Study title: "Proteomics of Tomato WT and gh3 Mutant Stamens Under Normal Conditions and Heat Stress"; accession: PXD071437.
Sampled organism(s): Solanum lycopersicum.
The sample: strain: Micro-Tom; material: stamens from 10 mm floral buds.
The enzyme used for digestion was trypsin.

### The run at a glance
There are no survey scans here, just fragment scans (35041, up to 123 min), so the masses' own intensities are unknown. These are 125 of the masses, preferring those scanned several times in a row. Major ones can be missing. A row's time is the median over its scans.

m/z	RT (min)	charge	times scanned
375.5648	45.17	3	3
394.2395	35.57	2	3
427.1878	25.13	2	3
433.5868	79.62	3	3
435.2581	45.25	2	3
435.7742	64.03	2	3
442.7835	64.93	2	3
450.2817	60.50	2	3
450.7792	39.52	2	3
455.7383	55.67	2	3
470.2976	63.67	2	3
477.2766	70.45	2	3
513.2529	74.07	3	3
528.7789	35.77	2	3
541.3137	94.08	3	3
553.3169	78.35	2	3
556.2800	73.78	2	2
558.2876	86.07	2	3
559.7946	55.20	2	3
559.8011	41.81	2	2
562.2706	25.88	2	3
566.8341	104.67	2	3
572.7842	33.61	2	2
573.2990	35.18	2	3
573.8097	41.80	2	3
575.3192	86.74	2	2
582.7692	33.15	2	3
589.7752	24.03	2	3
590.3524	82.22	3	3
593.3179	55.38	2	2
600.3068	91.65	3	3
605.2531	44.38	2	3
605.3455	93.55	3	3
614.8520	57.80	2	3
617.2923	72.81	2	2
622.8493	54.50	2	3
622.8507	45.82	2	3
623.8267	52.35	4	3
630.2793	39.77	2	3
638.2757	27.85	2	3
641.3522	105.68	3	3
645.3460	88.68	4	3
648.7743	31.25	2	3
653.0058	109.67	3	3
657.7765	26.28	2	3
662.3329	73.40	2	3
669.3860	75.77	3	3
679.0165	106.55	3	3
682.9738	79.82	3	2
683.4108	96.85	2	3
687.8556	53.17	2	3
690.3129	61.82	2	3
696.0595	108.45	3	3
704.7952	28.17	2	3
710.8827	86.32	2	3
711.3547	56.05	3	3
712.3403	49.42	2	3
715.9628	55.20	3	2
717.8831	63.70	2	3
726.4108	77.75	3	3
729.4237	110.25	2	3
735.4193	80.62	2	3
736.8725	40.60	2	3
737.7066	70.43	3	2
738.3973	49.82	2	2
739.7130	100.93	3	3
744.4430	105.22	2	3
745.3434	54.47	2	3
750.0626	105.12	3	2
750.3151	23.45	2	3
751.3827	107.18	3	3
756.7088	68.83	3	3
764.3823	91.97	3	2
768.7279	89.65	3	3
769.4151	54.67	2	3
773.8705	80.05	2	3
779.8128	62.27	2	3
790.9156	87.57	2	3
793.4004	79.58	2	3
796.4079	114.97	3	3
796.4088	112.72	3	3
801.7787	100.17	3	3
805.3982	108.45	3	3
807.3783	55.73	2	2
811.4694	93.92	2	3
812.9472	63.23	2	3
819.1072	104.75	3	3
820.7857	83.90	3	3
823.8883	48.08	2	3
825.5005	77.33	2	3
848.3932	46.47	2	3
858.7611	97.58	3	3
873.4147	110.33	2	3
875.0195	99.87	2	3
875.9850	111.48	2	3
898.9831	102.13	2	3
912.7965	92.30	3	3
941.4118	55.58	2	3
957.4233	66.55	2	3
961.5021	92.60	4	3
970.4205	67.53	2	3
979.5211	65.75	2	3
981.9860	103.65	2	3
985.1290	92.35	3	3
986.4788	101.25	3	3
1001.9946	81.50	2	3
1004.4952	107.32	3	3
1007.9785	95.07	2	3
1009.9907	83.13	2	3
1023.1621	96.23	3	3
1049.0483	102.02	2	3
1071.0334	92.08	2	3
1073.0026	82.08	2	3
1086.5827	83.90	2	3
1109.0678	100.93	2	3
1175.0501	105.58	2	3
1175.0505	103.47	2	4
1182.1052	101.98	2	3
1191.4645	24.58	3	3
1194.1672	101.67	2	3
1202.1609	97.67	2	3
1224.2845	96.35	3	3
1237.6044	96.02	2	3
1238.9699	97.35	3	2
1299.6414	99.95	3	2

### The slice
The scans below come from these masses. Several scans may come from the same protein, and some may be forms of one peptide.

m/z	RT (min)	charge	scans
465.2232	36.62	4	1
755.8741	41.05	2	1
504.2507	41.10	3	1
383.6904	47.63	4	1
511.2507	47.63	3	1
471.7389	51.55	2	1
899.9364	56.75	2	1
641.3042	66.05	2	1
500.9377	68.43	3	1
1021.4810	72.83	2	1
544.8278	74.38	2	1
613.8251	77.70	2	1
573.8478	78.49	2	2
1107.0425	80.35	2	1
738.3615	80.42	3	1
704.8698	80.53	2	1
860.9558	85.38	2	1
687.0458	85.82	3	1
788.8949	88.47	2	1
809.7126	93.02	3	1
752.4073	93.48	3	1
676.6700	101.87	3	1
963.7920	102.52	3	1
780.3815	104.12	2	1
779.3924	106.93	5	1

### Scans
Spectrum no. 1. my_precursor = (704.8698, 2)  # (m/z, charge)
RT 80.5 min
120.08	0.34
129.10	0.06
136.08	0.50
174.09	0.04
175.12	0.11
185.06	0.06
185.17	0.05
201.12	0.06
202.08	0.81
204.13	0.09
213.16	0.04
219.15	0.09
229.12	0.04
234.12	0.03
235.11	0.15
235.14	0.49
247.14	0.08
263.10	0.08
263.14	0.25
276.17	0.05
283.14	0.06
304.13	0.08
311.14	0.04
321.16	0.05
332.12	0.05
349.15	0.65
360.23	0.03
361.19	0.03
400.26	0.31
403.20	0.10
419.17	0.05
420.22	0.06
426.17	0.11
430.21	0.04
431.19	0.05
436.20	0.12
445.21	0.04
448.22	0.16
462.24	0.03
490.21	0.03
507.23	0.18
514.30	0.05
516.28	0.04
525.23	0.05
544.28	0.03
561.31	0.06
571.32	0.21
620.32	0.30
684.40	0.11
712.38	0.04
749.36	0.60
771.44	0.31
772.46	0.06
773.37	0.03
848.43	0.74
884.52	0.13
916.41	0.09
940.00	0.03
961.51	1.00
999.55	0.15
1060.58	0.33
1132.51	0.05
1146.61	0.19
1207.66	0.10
Best hit: SNFVLVEIAC(cam)TR, probability 99%
Protein: Annexin (AN34, O81536)
Peak identities:
961.51 y8
202.08 b2
848.43 y7
349.15 b3
749.36 y6
120.08 imm F
1060.58 y9
620.32 y5
507.23 y4
448.22 b4
436.20 y3
175.12 y1
1207.66 y10
219.15 internal FV-28
247.14 internal FV
185.06 b2-17
561.31 b5
201.12 internal VE-28
420.22 a4
431.19 b4-17
419.17 y3-17
276.17 y2
332.12 b3-17
185.17 internal VL-28
321.16 a3
213.16 internal VL
229.12 internal VE
174.09 a2
430.21 b4-18
544.28 b5-17
360.23 internal FVL
490.21 y4-17
361.19 internal NFV

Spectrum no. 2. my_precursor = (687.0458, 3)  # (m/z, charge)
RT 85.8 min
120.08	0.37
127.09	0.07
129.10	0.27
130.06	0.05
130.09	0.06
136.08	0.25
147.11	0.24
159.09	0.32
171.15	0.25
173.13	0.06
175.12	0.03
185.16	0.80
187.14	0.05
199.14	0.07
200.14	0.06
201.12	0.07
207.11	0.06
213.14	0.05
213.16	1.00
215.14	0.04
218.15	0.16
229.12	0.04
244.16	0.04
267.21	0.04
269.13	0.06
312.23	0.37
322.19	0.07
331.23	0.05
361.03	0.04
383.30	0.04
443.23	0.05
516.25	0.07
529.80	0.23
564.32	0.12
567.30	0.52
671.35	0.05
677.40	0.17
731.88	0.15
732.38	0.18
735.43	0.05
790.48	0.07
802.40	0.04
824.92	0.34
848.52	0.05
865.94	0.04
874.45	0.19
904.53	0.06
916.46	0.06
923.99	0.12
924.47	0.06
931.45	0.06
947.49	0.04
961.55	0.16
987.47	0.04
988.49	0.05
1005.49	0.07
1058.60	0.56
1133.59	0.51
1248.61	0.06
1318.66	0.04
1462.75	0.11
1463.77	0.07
Best hit: LVVVWTLDPAERDAYLAK, probability 99%
Protein: Annexin (AN34, O81536)
Peak identities:
213.16 b2
185.16 a2
567.30 y10^2+
1133.59 y10
312.23 b3
824.92 y14^2+
159.09 imm W
129.10 y1-18
136.08 imm Y
171.15 internal VV-28
147.11 y1
874.45 y15^2+
732.38 y13^2+ isotope
218.15 y2
731.88 y13^2+
923.99 y16^2+
1462.75 y13
201.12 y2-17
199.14 internal VV
130.09 y1-17
200.14 y2-18
187.14 internal TL-28
331.23 y3
947.49 y8-18
865.94 y15-17^2+
215.14 internal TL
229.12 internal LD

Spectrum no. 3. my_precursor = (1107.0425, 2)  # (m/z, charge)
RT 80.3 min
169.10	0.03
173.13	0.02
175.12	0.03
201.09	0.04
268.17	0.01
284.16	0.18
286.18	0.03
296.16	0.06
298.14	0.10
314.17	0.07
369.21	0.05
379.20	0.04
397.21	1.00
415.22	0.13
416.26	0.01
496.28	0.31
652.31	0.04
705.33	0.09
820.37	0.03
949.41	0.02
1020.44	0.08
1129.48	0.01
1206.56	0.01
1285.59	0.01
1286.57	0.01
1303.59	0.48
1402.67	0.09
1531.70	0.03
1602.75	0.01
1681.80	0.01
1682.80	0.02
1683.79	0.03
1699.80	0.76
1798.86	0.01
Best hit: (ac)-ASLTVPAEVPSVAEDC(cam)EQLR, probability 99%
Protein: Annexin (AN34, O81536)
Peak identities:
397.21 b4-18
1699.80 y15
1303.59 y11
496.28 b5-18
284.16 internal VPS
415.22 b4
298.14 internal PAE
1402.67 y12
705.33 y5
1020.44 y8
314.17 b3
296.16 b3-18
369.21 internal TVPA
201.09 b2
652.31 y11^2+
820.37 y6
1531.70 y13
175.12 y1
169.10 internal PA
286.18 a3
1682.80 y15-17
949.41 y7
1798.86 y16
416.26 y3
1602.75 y14
1285.59 y11-18
1206.56 y10
268.17 internal VPA
1286.57 y11-17
1681.80 y15-18

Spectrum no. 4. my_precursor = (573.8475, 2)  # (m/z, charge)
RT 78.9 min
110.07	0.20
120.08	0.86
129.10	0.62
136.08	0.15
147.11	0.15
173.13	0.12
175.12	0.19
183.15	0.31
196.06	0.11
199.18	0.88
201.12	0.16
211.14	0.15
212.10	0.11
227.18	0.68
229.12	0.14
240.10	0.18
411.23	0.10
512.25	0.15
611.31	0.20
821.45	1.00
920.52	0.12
Best hit: LLVPLVSSYR, probability 99%
Protein: Annexin (AN34, O81536)
Peak identities:
821.45 y7
199.18 a2
227.18 b2
183.15 internal PL-28
611.31 y5
175.12 y1
136.08 imm Y
512.25 y4
211.14 internal PL
920.52 y8
411.23 y7^2+

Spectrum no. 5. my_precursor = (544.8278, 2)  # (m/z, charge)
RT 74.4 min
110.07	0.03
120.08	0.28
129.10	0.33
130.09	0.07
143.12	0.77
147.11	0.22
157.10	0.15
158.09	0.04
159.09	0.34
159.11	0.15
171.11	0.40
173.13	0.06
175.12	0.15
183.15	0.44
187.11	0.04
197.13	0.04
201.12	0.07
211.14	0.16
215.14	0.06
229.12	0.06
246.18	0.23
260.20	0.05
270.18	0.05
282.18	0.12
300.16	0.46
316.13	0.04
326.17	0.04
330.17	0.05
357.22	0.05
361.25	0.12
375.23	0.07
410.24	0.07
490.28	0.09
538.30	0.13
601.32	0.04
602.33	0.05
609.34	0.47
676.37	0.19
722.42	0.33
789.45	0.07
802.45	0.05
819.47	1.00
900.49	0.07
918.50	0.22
Best hit: GVIPLAYSIR, probability 99%
Protein: 30S ribosomal protein S6 alpha, chloroplastic (A0A3Q7HV32)
Peak identities:
819.47 y7
609.34 y5
129.10 a2
722.42 y6
175.12 y1
157.10 b2
538.30 y4
282.18 internal PLA
410.24 y7^2+
270.18 b3
802.45 y7-17
158.09 y1-17

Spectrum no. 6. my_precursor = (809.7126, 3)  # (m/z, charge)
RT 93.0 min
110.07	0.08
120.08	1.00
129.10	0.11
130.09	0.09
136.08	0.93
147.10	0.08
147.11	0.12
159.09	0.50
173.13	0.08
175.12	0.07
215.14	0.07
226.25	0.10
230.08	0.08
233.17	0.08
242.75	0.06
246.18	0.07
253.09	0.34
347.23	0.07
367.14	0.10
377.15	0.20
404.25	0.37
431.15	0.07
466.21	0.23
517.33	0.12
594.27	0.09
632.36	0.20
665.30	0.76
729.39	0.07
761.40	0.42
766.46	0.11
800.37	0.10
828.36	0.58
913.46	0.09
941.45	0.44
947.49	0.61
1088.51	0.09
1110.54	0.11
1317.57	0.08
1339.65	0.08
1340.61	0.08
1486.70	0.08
Best hit: DHNVQAYLFNDYWEDIGTVK, probability 99%
Protein: Glucose-1-phosphate adenylyltransferase (AGP-S2, A0A3Q7H5Z8)
Peak identities:
120.08 imm F
136.08 imm Y
665.30 b6
947.49 y8
828.36 b7
159.09 imm W
941.45 b8
761.40 y7
404.25 y4
253.09 b2
466.21 b4
377.15 internal FND
632.36 y6
517.33 y5
147.11 y1
129.10 y1-18
1110.54 y9
367.14 b3
800.37 a7
130.09 y1-17
1088.51 b9
913.46 a8
594.27 b5
110.07 imm H
1317.57 b11
1486.70 y12
230.08 internal ND
246.18 y2
431.15 internal WED
347.23 y3

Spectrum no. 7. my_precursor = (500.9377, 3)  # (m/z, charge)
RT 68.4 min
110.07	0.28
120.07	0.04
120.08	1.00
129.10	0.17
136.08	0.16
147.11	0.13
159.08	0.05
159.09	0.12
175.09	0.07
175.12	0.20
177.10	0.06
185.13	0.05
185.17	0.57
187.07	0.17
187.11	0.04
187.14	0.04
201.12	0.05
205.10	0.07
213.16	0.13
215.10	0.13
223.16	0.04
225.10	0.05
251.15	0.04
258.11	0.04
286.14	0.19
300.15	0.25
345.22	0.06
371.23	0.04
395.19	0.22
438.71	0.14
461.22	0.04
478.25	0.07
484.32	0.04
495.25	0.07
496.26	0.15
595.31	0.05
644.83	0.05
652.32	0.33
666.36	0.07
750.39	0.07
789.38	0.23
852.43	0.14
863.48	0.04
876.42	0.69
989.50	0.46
Best hit: IVDAIISHGC(cam)FLR, probability 99%
Protein: Glucose-1-phosphate adenylyltransferase (AGP-S2, A0A3Q7H5Z8)
Peak identities:
120.08 imm F
876.42 y7
185.17 a2
989.50 y8
652.32 y5
110.07 imm H
300.15 internal DAI
789.38 y6
395.19 y6^2+
175.12 y1
286.14 internal VDA
187.07 internal DA
438.71 y7^2+
213.16 b2
215.10 internal VD
495.25 y8^2+
185.13 internal AI
159.08 internal DA-28
201.12 internal IS
225.10 internal SH
644.83 y11^2+
187.11 internal VD-28

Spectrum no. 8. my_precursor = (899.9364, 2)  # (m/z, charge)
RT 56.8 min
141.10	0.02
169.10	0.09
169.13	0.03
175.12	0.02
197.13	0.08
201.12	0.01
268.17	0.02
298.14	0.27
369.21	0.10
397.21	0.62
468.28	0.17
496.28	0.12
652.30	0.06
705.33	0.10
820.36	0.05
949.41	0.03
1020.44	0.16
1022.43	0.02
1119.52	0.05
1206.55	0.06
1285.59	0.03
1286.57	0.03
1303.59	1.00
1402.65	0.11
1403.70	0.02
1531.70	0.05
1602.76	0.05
Compared with scan 3, this peptide measures about 414.21 Da lighter. The peaks in common include that scan's y7, y8, y10, y11, y11^2+, y12, y13 and y14.
Best hit: VPAEVPSVAEDC(cam)EQLR, probability 99%
Protein: Annexin (AN34, O81536)
Peak identities:
1303.59 y11
397.21 b4
298.14 internal PAE
468.28 a5
1020.44 y8
496.28 b5
1402.65 y12
369.21 a4
705.33 y5
169.10 internal PA
197.13 b2
1206.55 y10
652.30 y11^2+
1531.70 y13
820.36 y6
1119.52 y9
1602.76 y14
1286.57 y11-17
1285.59 y11-18
169.13 a2
949.41 y7
268.17 b3
141.10 internal PA-28
175.12 y1

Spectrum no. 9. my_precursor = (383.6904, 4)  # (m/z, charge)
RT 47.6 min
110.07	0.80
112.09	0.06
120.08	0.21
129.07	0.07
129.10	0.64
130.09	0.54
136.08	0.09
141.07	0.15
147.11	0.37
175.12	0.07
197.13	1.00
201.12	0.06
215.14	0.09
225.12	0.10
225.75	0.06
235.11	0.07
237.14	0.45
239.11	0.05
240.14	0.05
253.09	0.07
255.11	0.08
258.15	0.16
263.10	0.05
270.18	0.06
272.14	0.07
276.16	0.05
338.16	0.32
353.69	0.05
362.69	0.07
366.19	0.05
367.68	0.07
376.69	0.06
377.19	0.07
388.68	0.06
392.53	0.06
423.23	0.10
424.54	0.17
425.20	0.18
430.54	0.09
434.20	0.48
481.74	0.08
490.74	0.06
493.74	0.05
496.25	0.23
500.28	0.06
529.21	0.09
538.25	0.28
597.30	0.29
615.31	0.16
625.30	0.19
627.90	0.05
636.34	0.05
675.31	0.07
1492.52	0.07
Best hit: ELDRELTHDFEK, probability 99%
Protein: Annexin (AN34, O81536)
Peak identities:
110.07 imm H
129.10 y1-18
130.09 y1-17
147.11 y1
338.16 y5^2+
538.25 y4
496.25 b4-18
120.08 imm F
625.30 b5-18
258.15 y2-18
423.23 y3
225.12 b2-18
215.14 a2
430.54 y10^3+
529.21 internal HDFE
675.31 y5
272.14 internal DR
235.11 internal DF-28
253.09 internal HD
388.68 y6^2+
112.09 imm R-17
239.11 internal TH
263.10 internal DF
276.16 y2

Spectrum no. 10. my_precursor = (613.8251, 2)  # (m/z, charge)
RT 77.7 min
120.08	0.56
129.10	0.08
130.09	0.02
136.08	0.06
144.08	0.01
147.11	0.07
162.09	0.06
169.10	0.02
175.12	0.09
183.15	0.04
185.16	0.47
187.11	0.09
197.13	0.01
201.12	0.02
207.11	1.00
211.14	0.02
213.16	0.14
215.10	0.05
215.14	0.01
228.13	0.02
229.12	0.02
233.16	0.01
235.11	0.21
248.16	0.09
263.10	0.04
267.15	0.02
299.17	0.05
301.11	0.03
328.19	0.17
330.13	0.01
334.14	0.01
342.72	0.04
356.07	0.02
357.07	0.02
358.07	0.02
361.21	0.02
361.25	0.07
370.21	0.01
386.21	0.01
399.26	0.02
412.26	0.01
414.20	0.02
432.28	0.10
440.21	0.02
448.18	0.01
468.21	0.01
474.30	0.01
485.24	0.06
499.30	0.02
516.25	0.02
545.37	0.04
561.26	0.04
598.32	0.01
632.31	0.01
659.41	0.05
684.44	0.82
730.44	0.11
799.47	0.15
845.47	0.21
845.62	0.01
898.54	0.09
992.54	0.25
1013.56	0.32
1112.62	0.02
Best hit: SFFDANLALTK, probability 99%
Protein: Glucose-1-phosphate adenylyltransferase (AGP-S2, A0A3Q7H5Z8)
Peak identities:
207.11 a2
120.08 imm F
992.54 y9
235.11 b2
845.47 y8
730.44 y7
432.28 y4
248.16 y2
129.10 y1-18
147.11 y1
361.25 y3
659.41 y6
299.17 internal ANL
263.10 internal FD
545.37 y5
301.11 internal DAN
130.09 y1-17
228.13 internal NL
399.26 internal LALT
414.20 internal DANL
197.13 internal LT-18
412.26 internal NLAL
448.18 internal FDAN
334.14 internal FDA
215.14 internal LT
370.21 internal ANLA
Likely co-fragmented peptide: LVDVDPLISVR, charge 2, m/z 613.36; its peaks: y1 175.12, b2 213.16, b3 328.19, y4 474.30, y6 684.44, y7 799.47, y9 1013.56

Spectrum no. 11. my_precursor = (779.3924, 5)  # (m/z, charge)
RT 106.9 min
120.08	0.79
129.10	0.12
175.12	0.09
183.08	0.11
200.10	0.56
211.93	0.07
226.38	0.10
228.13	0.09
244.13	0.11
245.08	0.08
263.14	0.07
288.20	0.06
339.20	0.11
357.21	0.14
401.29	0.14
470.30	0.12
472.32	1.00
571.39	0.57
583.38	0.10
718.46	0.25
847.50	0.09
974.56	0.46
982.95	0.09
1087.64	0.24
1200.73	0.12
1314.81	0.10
Best hit: AQLNATLNHYKDEYGEDILKQLEDEDEFVALLR, probability 90%
Protein: Annexin (AN34, O81536)
Peak identities:
472.32 y4
120.08 imm F
571.39 y5
200.10 b2
718.46 y6
401.29 y3
183.08 b2-17
175.12 y1
228.13 internal LN
847.50 y7
245.08 internal DE
288.20 y2
Likely co-fragmented peptide: DKLILPFLELDIK, charge 2, m/z 778.97; its peaks: b2 244.13, b3 357.21, b4 470.30, b5 583.38, y8 974.56, y9 1087.64, y10 1200.73

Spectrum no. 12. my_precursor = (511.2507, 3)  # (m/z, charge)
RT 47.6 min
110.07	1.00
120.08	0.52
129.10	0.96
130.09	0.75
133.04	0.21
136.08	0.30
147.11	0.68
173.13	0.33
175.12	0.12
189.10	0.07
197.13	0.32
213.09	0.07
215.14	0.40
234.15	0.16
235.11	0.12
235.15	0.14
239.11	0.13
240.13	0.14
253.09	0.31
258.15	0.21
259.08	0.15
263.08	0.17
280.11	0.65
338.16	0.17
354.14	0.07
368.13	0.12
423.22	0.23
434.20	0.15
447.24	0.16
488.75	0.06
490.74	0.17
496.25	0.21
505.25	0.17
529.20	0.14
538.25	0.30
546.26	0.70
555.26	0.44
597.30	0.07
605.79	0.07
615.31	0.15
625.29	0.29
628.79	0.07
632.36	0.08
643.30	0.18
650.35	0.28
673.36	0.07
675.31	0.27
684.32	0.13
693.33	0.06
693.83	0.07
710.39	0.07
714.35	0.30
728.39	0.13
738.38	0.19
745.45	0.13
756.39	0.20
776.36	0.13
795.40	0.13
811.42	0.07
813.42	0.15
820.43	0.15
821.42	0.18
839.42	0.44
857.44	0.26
The same neutral mass as scan 9, in a different charge state and at about the same time. The peaks in common include scan 9's y1, y3, y4, y5 and y5^2+.
Best hit: ELDRELTHDFEK, probability 99%
Protein: Annexin (AN34, O81536)
Peak identities:
110.07 imm H
129.10 y1-18
130.09 y1-17
546.26 b9-18^2+
147.11 y1
120.08 imm F
555.26 b9^2+
839.42 b7-18
215.14 a2
253.09 internal HD
538.25 y4
625.29 b5-18
675.31 y5
857.44 b7
423.22 y3
496.25 b4-18
258.15 y2-18
756.39 b6
738.38 b6-18
643.30 b5
505.25 prec-18^3+
338.16 y5^2+
615.31 a5
529.20 internal HDFE
728.39 a6
776.36 y6
684.32 b11-18^2+
239.11 internal TH
354.14 internal THD
693.83 b11^2+ isotope
628.79 b10^2+
693.33 b11^2+
488.75 b8-18^2+

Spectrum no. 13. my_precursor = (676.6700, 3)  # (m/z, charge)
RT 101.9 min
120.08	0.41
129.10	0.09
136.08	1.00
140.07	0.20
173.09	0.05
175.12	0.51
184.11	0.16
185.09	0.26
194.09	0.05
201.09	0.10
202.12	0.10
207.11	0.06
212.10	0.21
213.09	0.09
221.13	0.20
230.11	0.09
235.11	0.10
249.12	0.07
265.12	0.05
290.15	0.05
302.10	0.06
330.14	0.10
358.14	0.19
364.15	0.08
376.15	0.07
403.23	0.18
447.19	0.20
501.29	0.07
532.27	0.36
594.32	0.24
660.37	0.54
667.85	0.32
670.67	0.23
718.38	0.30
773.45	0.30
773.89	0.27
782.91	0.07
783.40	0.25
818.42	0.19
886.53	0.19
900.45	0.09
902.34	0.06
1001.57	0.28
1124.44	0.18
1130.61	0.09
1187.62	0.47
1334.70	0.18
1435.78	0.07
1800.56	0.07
Best hit: QTYAETFGEDLLKELDR, probability 99%
Protein: Annexin (AN34, O81536)
Peak identities:
136.08 imm Y
660.37 y5
175.12 y1
1187.62 y10
120.08 imm F
532.27 y4
667.85 y11^2+
718.38 y12^2+
773.45 y6
1001.57 y8
773.89 y13-18^2+
594.32 y10^2+
670.67 prec-18^3+
212.10 b2-18
221.13 internal TF-28
447.19 b4-17
886.53 y7
818.42 y14^2+
403.23 y3
1124.44 b10-18
1334.70 y11
235.11 internal YA
202.12 y3^2+
201.09 internal AE
213.09 b2-17
1130.61 y9
230.11 b2
364.15 internal YAE
376.15 b3-17
249.12 internal TF
782.91 y13^2+
501.29 y8^2+
302.10 internal GED
207.11 internal YA-28
290.15 y2
173.09 internal AE-28
265.12 internal TY

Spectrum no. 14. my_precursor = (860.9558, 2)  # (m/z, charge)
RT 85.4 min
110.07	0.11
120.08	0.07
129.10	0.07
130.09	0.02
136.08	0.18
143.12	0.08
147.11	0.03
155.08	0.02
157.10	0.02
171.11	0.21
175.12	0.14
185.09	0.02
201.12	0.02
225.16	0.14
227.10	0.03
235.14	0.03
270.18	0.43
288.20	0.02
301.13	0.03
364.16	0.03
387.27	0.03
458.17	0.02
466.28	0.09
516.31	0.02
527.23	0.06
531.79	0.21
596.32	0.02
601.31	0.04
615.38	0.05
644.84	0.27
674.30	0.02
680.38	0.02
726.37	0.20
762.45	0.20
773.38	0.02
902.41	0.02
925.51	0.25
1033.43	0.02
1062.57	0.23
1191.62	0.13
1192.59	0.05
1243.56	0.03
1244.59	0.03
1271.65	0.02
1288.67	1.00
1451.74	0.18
Best hit: GLVYPEHYFVEVLR, probability 99%
Protein: Annexin (AN34, O81536)
Peak identities:
1288.67 y10
270.18 b3
644.84 y10^2+
925.51 y7
1062.57 y8
171.11 b2
531.79 y8^2+
762.45 y6
726.37 y11^2+
1451.74 y11
136.08 imm Y
175.12 y1
1191.62 y9
110.07 imm H
143.12 a2
120.08 imm F
527.23 internal YPEH
615.38 y5
227.10 internal PE
364.16 internal PEH
387.27 y3
301.13 internal HY
516.31 y4
1271.65 y10-17
288.20 y2
596.32 y9^2+

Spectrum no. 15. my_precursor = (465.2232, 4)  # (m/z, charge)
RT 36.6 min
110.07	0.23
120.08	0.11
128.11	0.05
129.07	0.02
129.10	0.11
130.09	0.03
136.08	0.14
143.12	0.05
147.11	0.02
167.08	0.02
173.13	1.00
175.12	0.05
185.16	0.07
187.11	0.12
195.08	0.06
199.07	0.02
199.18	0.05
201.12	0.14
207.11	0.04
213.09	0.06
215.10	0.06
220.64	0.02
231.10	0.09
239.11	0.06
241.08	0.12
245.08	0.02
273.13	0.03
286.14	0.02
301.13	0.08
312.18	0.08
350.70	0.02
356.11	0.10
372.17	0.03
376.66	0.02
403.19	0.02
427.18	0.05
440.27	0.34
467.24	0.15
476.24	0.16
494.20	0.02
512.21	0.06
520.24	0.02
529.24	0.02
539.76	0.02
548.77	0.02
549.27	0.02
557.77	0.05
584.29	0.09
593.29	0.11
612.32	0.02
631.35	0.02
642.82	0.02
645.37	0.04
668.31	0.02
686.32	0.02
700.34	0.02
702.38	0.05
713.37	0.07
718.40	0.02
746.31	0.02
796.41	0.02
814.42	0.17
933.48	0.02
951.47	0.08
Best hit: SLEEDVAYHTTGDHRK, probability 99%
Protein: Annexin (AN34, O81536)
Peak identities:
173.13 a2
440.27 y3
110.07 imm H
814.42 y7
476.24 y8^2+
136.08 imm Y
201.12 b2
187.11 internal DV-28
593.29 y10^2+
129.10 y1-18
584.29 y10-18^2+
301.13 internal YH
951.47 y8
713.37 y6
239.11 internal HT
215.10 internal DV
557.77 y9^2+
372.17 internal AYH
130.09 y1-17
273.13 internal YH-28
796.41 y7-18
286.14 internal DVA
147.11 y1
612.32 y5
549.27 y9-17^2+
245.08 internal ED
220.64 y3^2+
700.34 y12^2+
642.82 y11^2+
548.77 y9-18^2+

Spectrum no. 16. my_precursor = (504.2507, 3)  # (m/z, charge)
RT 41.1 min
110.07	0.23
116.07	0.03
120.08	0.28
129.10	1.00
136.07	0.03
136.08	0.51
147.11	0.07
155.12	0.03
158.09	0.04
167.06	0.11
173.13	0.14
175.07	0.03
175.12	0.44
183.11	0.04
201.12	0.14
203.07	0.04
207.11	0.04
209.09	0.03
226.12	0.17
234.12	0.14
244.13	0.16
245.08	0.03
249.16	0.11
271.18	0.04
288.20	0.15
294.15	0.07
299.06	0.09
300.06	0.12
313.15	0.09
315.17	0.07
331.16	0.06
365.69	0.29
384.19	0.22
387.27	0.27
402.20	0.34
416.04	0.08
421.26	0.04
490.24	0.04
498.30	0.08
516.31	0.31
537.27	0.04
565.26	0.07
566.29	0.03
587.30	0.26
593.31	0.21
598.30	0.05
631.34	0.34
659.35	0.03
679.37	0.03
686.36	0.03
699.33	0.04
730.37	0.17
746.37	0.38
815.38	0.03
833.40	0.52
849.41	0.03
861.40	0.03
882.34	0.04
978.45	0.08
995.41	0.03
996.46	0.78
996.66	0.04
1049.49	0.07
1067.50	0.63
Best hit: ISDKAYSDDEVIR, probability 99%
Protein: Annexin (AN34, O81536)
Peak identities:
996.46 y8
1067.50 y9
833.40 y7
136.08 imm Y
175.12 y1
746.37 y6
402.20 internal SDKA
631.34 y5
516.31 y4
387.27 y3
244.13 internal DK
288.20 y2
173.13 a2
201.12 b2
498.30 y4-18
978.45 y8-18
1049.49 y9-18
315.17 internal DKA
331.16 b6-17^2+
598.30 y10^2+
203.07 internal SD
158.09 y1-17
699.33 y12^2+
183.11 b2-18
271.18 y2-17
245.08 internal DE
175.07 internal SD-28
815.38 y7-18

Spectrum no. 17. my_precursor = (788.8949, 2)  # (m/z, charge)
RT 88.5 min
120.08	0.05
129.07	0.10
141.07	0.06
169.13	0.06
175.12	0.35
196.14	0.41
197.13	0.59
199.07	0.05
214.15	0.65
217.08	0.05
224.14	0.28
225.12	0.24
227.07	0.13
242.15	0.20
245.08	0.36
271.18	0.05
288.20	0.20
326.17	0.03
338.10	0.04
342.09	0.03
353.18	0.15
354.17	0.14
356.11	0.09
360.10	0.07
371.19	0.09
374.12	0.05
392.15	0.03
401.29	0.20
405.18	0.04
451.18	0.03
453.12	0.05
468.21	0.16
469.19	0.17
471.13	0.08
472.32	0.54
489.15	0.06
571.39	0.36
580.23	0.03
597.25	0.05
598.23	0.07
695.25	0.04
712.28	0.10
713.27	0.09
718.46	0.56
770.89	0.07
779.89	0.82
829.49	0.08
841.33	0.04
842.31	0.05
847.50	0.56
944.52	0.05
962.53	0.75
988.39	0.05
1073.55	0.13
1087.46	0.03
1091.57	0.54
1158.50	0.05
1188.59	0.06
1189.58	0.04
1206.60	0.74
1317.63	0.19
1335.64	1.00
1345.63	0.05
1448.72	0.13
Compared with scan 11, this peptide measures about 2316.15 Da lighter. The peaks in common include scan 11's y1, y2, y3, y4, y5, y6 and y7.
Best hit: QLEDEDEFVALLR, probability 99%
Protein: Annexin (AN34, O81536)
Peak identities:
1335.64 y11
779.89 prec-18^2+
962.53 y8
1206.60 y10
214.15 a2
718.46 y6
847.50 y7
472.32 y4
1091.57 y9
571.39 y5
245.08 internal ED
175.12 y1
224.14 b2-18
225.12 b2-17
288.20 y2
242.15 b2
401.29 y3
1317.63 y11-18
469.19 b4-17
468.21 b4-18
353.18 b3-18
354.17 b3-17
1073.55 y9-18
227.07 internal ED-18
1448.72 y12
712.28 b6-18
371.19 b3
356.11 internal EDE-18
713.27 b6-17
829.49 y7-18
360.10 internal DED
598.23 b5-17
489.15 internal EDED
1188.59 y10-18
374.12 internal EDE
842.31 b7-17
120.08 imm F
988.39 b8-18
271.18 y2-17
1158.50 b10-18
944.52 y8-18
597.25 b5-18
217.08 internal ED-28
1189.58 y10-17
841.33 b7-18
342.09 internal DED-18
392.15 internal DEF
1087.46 b9-18

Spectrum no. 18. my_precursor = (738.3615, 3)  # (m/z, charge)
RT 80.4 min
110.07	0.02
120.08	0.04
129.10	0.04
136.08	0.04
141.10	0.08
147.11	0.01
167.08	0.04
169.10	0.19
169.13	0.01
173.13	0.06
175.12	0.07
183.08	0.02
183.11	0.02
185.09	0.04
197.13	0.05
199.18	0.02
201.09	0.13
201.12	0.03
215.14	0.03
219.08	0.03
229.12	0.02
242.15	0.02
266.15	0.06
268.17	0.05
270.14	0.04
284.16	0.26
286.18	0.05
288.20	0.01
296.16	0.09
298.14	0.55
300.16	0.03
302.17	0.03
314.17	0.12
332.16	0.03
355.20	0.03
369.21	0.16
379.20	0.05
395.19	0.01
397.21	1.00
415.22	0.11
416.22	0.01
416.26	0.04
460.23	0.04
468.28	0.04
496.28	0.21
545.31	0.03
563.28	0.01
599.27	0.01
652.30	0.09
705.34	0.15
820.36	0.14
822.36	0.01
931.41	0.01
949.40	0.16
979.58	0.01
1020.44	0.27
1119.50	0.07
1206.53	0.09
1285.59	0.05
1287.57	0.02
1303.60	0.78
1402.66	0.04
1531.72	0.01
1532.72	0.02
The same neutral mass as scan 3, at another charge and at about the same time. The peaks in common include that scan's y5, y6, y7, y8, y10, y11, y11^2+ and y12.
Best hit: (ac)-ASLTVPAEVPSVAEDC(cam)EQLR, probability 99%
Protein: Annexin (AN34, O81536)
Peak identities:
397.21 b4-18
1303.60 y11
298.14 internal PAE
1020.44 y8
284.16 internal VPS
496.28 b5-18
169.10 internal PA
949.40 y7
369.21 internal TVPA
705.34 y5
820.36 y6
201.09 b2
314.17 b3
415.22 b4
1206.53 y10
652.30 y11^2+
296.16 b3-18
141.10 internal PA-28
175.12 y1
1119.50 y9
173.13 internal SL-28
266.15 internal VPS-18
1285.59 y11-18
268.17 internal VPA
197.13 internal VP
286.18 a3
185.09 internal PS
416.26 y3
167.08 internal PS-18
1402.66 y12
545.31 y4
201.12 internal SL
355.20 internal PSVA
302.17 internal SLT
215.14 internal LT
300.16 internal AEV
229.12 internal EV
183.08 b2-18
183.11 internal SL-18
242.15 internal QL
599.27 internal PSVAED
288.20 y2
169.13 internal VP-28

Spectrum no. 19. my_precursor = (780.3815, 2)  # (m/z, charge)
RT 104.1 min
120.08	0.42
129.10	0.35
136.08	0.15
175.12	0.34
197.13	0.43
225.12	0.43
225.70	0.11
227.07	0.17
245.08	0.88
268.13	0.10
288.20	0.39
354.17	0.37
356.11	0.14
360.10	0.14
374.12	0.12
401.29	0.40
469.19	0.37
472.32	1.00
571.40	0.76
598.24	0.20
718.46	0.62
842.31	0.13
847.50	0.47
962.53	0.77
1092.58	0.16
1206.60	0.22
Relative to scan 17, this peptide measures about 17.03 Da lighter. Recurring here: scan 17's y2, y3, y4, y5, y6, y7, y8 and y10. Moved by the same mass: that scan's b2 to 225.12, b3 to 354.17.
Best hit: (pyro)-QLEDEDEFVALLR, probability 99%
Protein: Annexin (AN34, O81536)
Peak identities:
472.32 y4
245.08 internal ED
962.53 y8
571.40 y5
718.46 y6
847.50 y7
225.12 b2
197.13 a2
120.08 imm F
401.29 y3
288.20 y2
469.19 b4
354.17 b3
175.12 y1
1206.60 y10
598.24 b5
227.07 internal ED-18
356.11 internal EDE-18
360.10 internal DED
842.31 b7
374.12 internal EDE

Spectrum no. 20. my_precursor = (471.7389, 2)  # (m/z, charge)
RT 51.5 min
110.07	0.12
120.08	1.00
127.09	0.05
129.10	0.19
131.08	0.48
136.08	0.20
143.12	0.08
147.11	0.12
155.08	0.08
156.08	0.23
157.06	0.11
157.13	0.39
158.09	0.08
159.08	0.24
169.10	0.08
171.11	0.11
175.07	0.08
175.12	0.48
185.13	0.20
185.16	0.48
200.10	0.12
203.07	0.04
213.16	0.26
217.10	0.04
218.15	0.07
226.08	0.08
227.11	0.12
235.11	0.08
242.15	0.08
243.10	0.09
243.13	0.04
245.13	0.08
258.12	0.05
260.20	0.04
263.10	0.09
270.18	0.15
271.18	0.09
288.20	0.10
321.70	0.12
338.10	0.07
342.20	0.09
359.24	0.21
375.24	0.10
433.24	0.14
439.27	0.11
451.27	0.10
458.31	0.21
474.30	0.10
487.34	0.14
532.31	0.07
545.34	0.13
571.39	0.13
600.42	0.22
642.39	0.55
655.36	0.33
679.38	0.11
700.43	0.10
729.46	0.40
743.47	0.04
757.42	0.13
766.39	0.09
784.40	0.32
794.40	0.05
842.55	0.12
Best hit: SAEGFYIR, probability 99%
Protein: Glucose-1-phosphate adenylyltransferase (AGP-S2, A0A3Q7H5Z8)
Peak identities:
120.08 imm F
175.12 y1
131.08 a2
655.36 y5
784.40 y6
159.08 b2
136.08 imm Y
451.27 y3
288.20 y2
271.18 y2-17
766.39 y6-18
158.09 y1-17
Likely co-fragmented peptide: ENELVALR, charge 2, m/z 472.26; its peaks: y3 359.24, y4 458.31, y5 571.39, y6 700.43

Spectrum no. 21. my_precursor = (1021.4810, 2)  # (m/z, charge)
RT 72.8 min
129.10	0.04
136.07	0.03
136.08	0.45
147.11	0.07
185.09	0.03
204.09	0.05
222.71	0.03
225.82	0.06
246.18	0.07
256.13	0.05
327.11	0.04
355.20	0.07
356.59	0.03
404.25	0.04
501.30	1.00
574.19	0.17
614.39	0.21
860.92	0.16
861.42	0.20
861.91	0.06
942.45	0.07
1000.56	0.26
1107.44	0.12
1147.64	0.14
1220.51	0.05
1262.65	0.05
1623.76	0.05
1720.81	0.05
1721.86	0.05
Best hit: SAYPSC(cam)NDFGSEIIPSAVK, probability 99%
Protein: Glucose-1-phosphate adenylyltransferase (AGP-S2, A0A3Q7H5Z8)
Peak identities:
501.30 y5
136.08 imm Y
1000.56 y10
614.39 y6
861.42 y16^2+ isotope
574.19 internal PSC(cam)ND
860.92 y16^2+
1147.64 y11
355.20 internal PSAV
147.11 y1
246.18 y2
942.45 y17^2+
1623.76 y15
1720.81 y16
1262.65 y12
256.13 internal PSA
404.25 y4
129.10 y1-18
185.09 internal PS

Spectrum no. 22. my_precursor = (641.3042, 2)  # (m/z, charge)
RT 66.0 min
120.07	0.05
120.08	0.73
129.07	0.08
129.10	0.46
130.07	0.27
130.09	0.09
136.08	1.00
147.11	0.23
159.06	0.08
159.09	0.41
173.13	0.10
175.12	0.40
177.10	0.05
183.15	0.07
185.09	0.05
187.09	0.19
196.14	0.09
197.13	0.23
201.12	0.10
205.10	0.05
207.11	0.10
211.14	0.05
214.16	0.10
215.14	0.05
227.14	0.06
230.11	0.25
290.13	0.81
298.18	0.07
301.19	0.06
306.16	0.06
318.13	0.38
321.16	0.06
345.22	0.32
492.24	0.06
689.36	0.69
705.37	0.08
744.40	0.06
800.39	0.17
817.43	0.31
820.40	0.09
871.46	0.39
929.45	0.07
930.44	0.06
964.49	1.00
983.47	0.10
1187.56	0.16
Best hit: MWFQGTADAVR, probability 85%
Protein: Glucose-1-phosphate adenylyltransferase (AGP-S2, A0A3Q7H5Z8)
Peak identities:
964.49 y9
290.13 a2
120.08 imm F
689.36 y7
159.09 imm W
175.12 y1
318.13 b2
345.22 y3
230.11 internal GTA
800.39 y8-17

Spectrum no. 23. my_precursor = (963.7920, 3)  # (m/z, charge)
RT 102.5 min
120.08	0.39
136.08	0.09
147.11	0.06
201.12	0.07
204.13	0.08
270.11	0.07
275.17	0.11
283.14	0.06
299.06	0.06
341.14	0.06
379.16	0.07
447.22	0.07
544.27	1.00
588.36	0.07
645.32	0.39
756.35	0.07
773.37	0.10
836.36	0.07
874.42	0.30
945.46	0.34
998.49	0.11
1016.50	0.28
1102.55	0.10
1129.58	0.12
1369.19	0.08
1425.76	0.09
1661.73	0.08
Best hit: TYNFGNGVGFGDGFVEVLAATQTPGDAGK, probability 90%
Protein: Glucose-1-phosphate adenylyltransferase (AGP-S2, A0A3Q7H5Z8)
Peak identities:
544.27 y6
645.32 y7
120.08 imm F
945.46 y10
874.42 y9
1016.50 y11
1129.58 y12
275.17 y3
998.49 y11-18
773.37 y8
136.08 imm Y
1661.73 b16
204.13 y2
836.36 b8-17
447.22 y5
379.16 b3
756.35 y8-17
270.11 internal PGD
147.11 y1
341.14 internal PGDA

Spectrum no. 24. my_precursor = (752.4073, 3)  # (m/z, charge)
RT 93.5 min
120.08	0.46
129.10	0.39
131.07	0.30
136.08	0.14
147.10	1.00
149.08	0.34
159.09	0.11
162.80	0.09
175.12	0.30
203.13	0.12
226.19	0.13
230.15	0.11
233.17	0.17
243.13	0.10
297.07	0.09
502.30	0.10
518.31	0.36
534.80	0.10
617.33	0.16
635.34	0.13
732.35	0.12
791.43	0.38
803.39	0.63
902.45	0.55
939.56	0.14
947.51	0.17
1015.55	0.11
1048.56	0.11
Best hit: TKPESIVALEATLVADDDVIR, probability 99%
Protein: 30S ribosomal protein S6 alpha, chloroplastic (A0A3Q7HV32)
Peak identities:
803.39 y7
902.45 y8
791.43 y15-18^2+
175.12 y1
617.33 y5
939.56 b9
732.35 y6
1015.55 y9
230.15 b2
502.30 y4
534.80 b10^2+

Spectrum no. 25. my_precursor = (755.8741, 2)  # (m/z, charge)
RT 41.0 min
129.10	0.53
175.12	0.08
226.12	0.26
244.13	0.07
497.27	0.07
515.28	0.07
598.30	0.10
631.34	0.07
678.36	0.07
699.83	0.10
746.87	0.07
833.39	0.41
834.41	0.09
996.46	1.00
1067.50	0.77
The same neutral mass as scan 16, at another charge and at about the same time. The peaks in common include scan 16's y1, y5, y7, y8, y9 and y10^2+.
Best hit: ISDKAYSDDEVIR, probability 99%
Protein: Annexin (AN34, O81536)
Peak identities:
996.46 y8
1067.50 y9
833.39 y7
598.30 y10^2+
175.12 y1
244.13 internal DK
497.27 b5-18
631.34 y5
515.28 b5
746.87 prec-18^2+

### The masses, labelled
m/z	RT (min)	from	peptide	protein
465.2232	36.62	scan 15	SLEEDVAYHTTGDHRK	AN34
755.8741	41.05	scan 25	ISDKAYSDDEVIR	AN34
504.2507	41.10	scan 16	ISDKAYSDDEVIR	AN34
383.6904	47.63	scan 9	ELDRELTHDFEK	AN34
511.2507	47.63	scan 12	ELDRELTHDFEK	AN34
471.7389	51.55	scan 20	SAEGFYIR	AGP-S2
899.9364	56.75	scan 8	VPAEVPSVAEDC(cam)EQLR	AN34
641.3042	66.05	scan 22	MWFQGTADAVR	AGP-S2
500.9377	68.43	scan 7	IVDAIISHGC(cam)FLR	AGP-S2
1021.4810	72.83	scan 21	SAYPSC(cam)NDFGSEIIPSAVK	AGP-S2
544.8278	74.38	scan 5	GVIPLAYSIR	30S ribosomal protein S6 alpha, chloroplastic (A0A3Q7HV32)
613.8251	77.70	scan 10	SFFDANLALTK	AGP-S2
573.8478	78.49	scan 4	LLVPLVSSYR	AN34
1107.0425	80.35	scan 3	(ac)-ASLTVPAEVPSVAEDC(cam)EQLR	AN34
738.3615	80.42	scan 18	(ac)-ASLTVPAEVPSVAEDC(cam)EQLR	AN34
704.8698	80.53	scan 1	SNFVLVEIAC(cam)TR	AN34
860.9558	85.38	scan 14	GLVYPEHYFVEVLR	AN34
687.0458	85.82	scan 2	LVVVWTLDPAERDAYLAK	AN34
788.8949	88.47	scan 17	QLEDEDEFVALLR	AN34
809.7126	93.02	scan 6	DHNVQAYLFNDYWEDIGTVK	AGP-S2
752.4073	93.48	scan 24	TKPESIVALEATLVADDDVIR	30S ribosomal protein S6 alpha, chloroplastic (A0A3Q7HV32)
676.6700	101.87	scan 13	QTYAETFGEDLLKELDR	AN34
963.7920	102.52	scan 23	TYNFGNGVGFGDGFVEVLAATQTPGDAGK	AGP-S2
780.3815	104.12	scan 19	(pyro)-QLEDEDEFVALLR	AN34
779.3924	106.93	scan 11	AQLNATLNHYKDEYGEDILKQLEDEDEFVALLR	AN34

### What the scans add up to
- Scans 1, 2, 3, 4, 8, 9, 11, 12, 13, 14, 15, 16, 17, 18, 19 and 25: 12 peptides of Annexin (AN34, O81536). These scans cover residues 2-21, 51-93, 102-113, 132-157, 179-191, 199-231 and 236-249 of its 314 residues.
- Scans 5 and 24: 2 peptides of 30S ribosomal protein S6 alpha, chloroplastic (A0A3Q7HV32). These scans cover residues 229-238 and 261-281 of its 292 residues.
- Scans 6, 7, 10, 20, 21, 22 and 23: 7 peptides of Glucose-1-phosphate adenylyltransferase (AGP-S2, A0A3Q7H5Z8). These scans cover residues 152-191, 315-364, 395-407 and 493-500 of its 518 residues.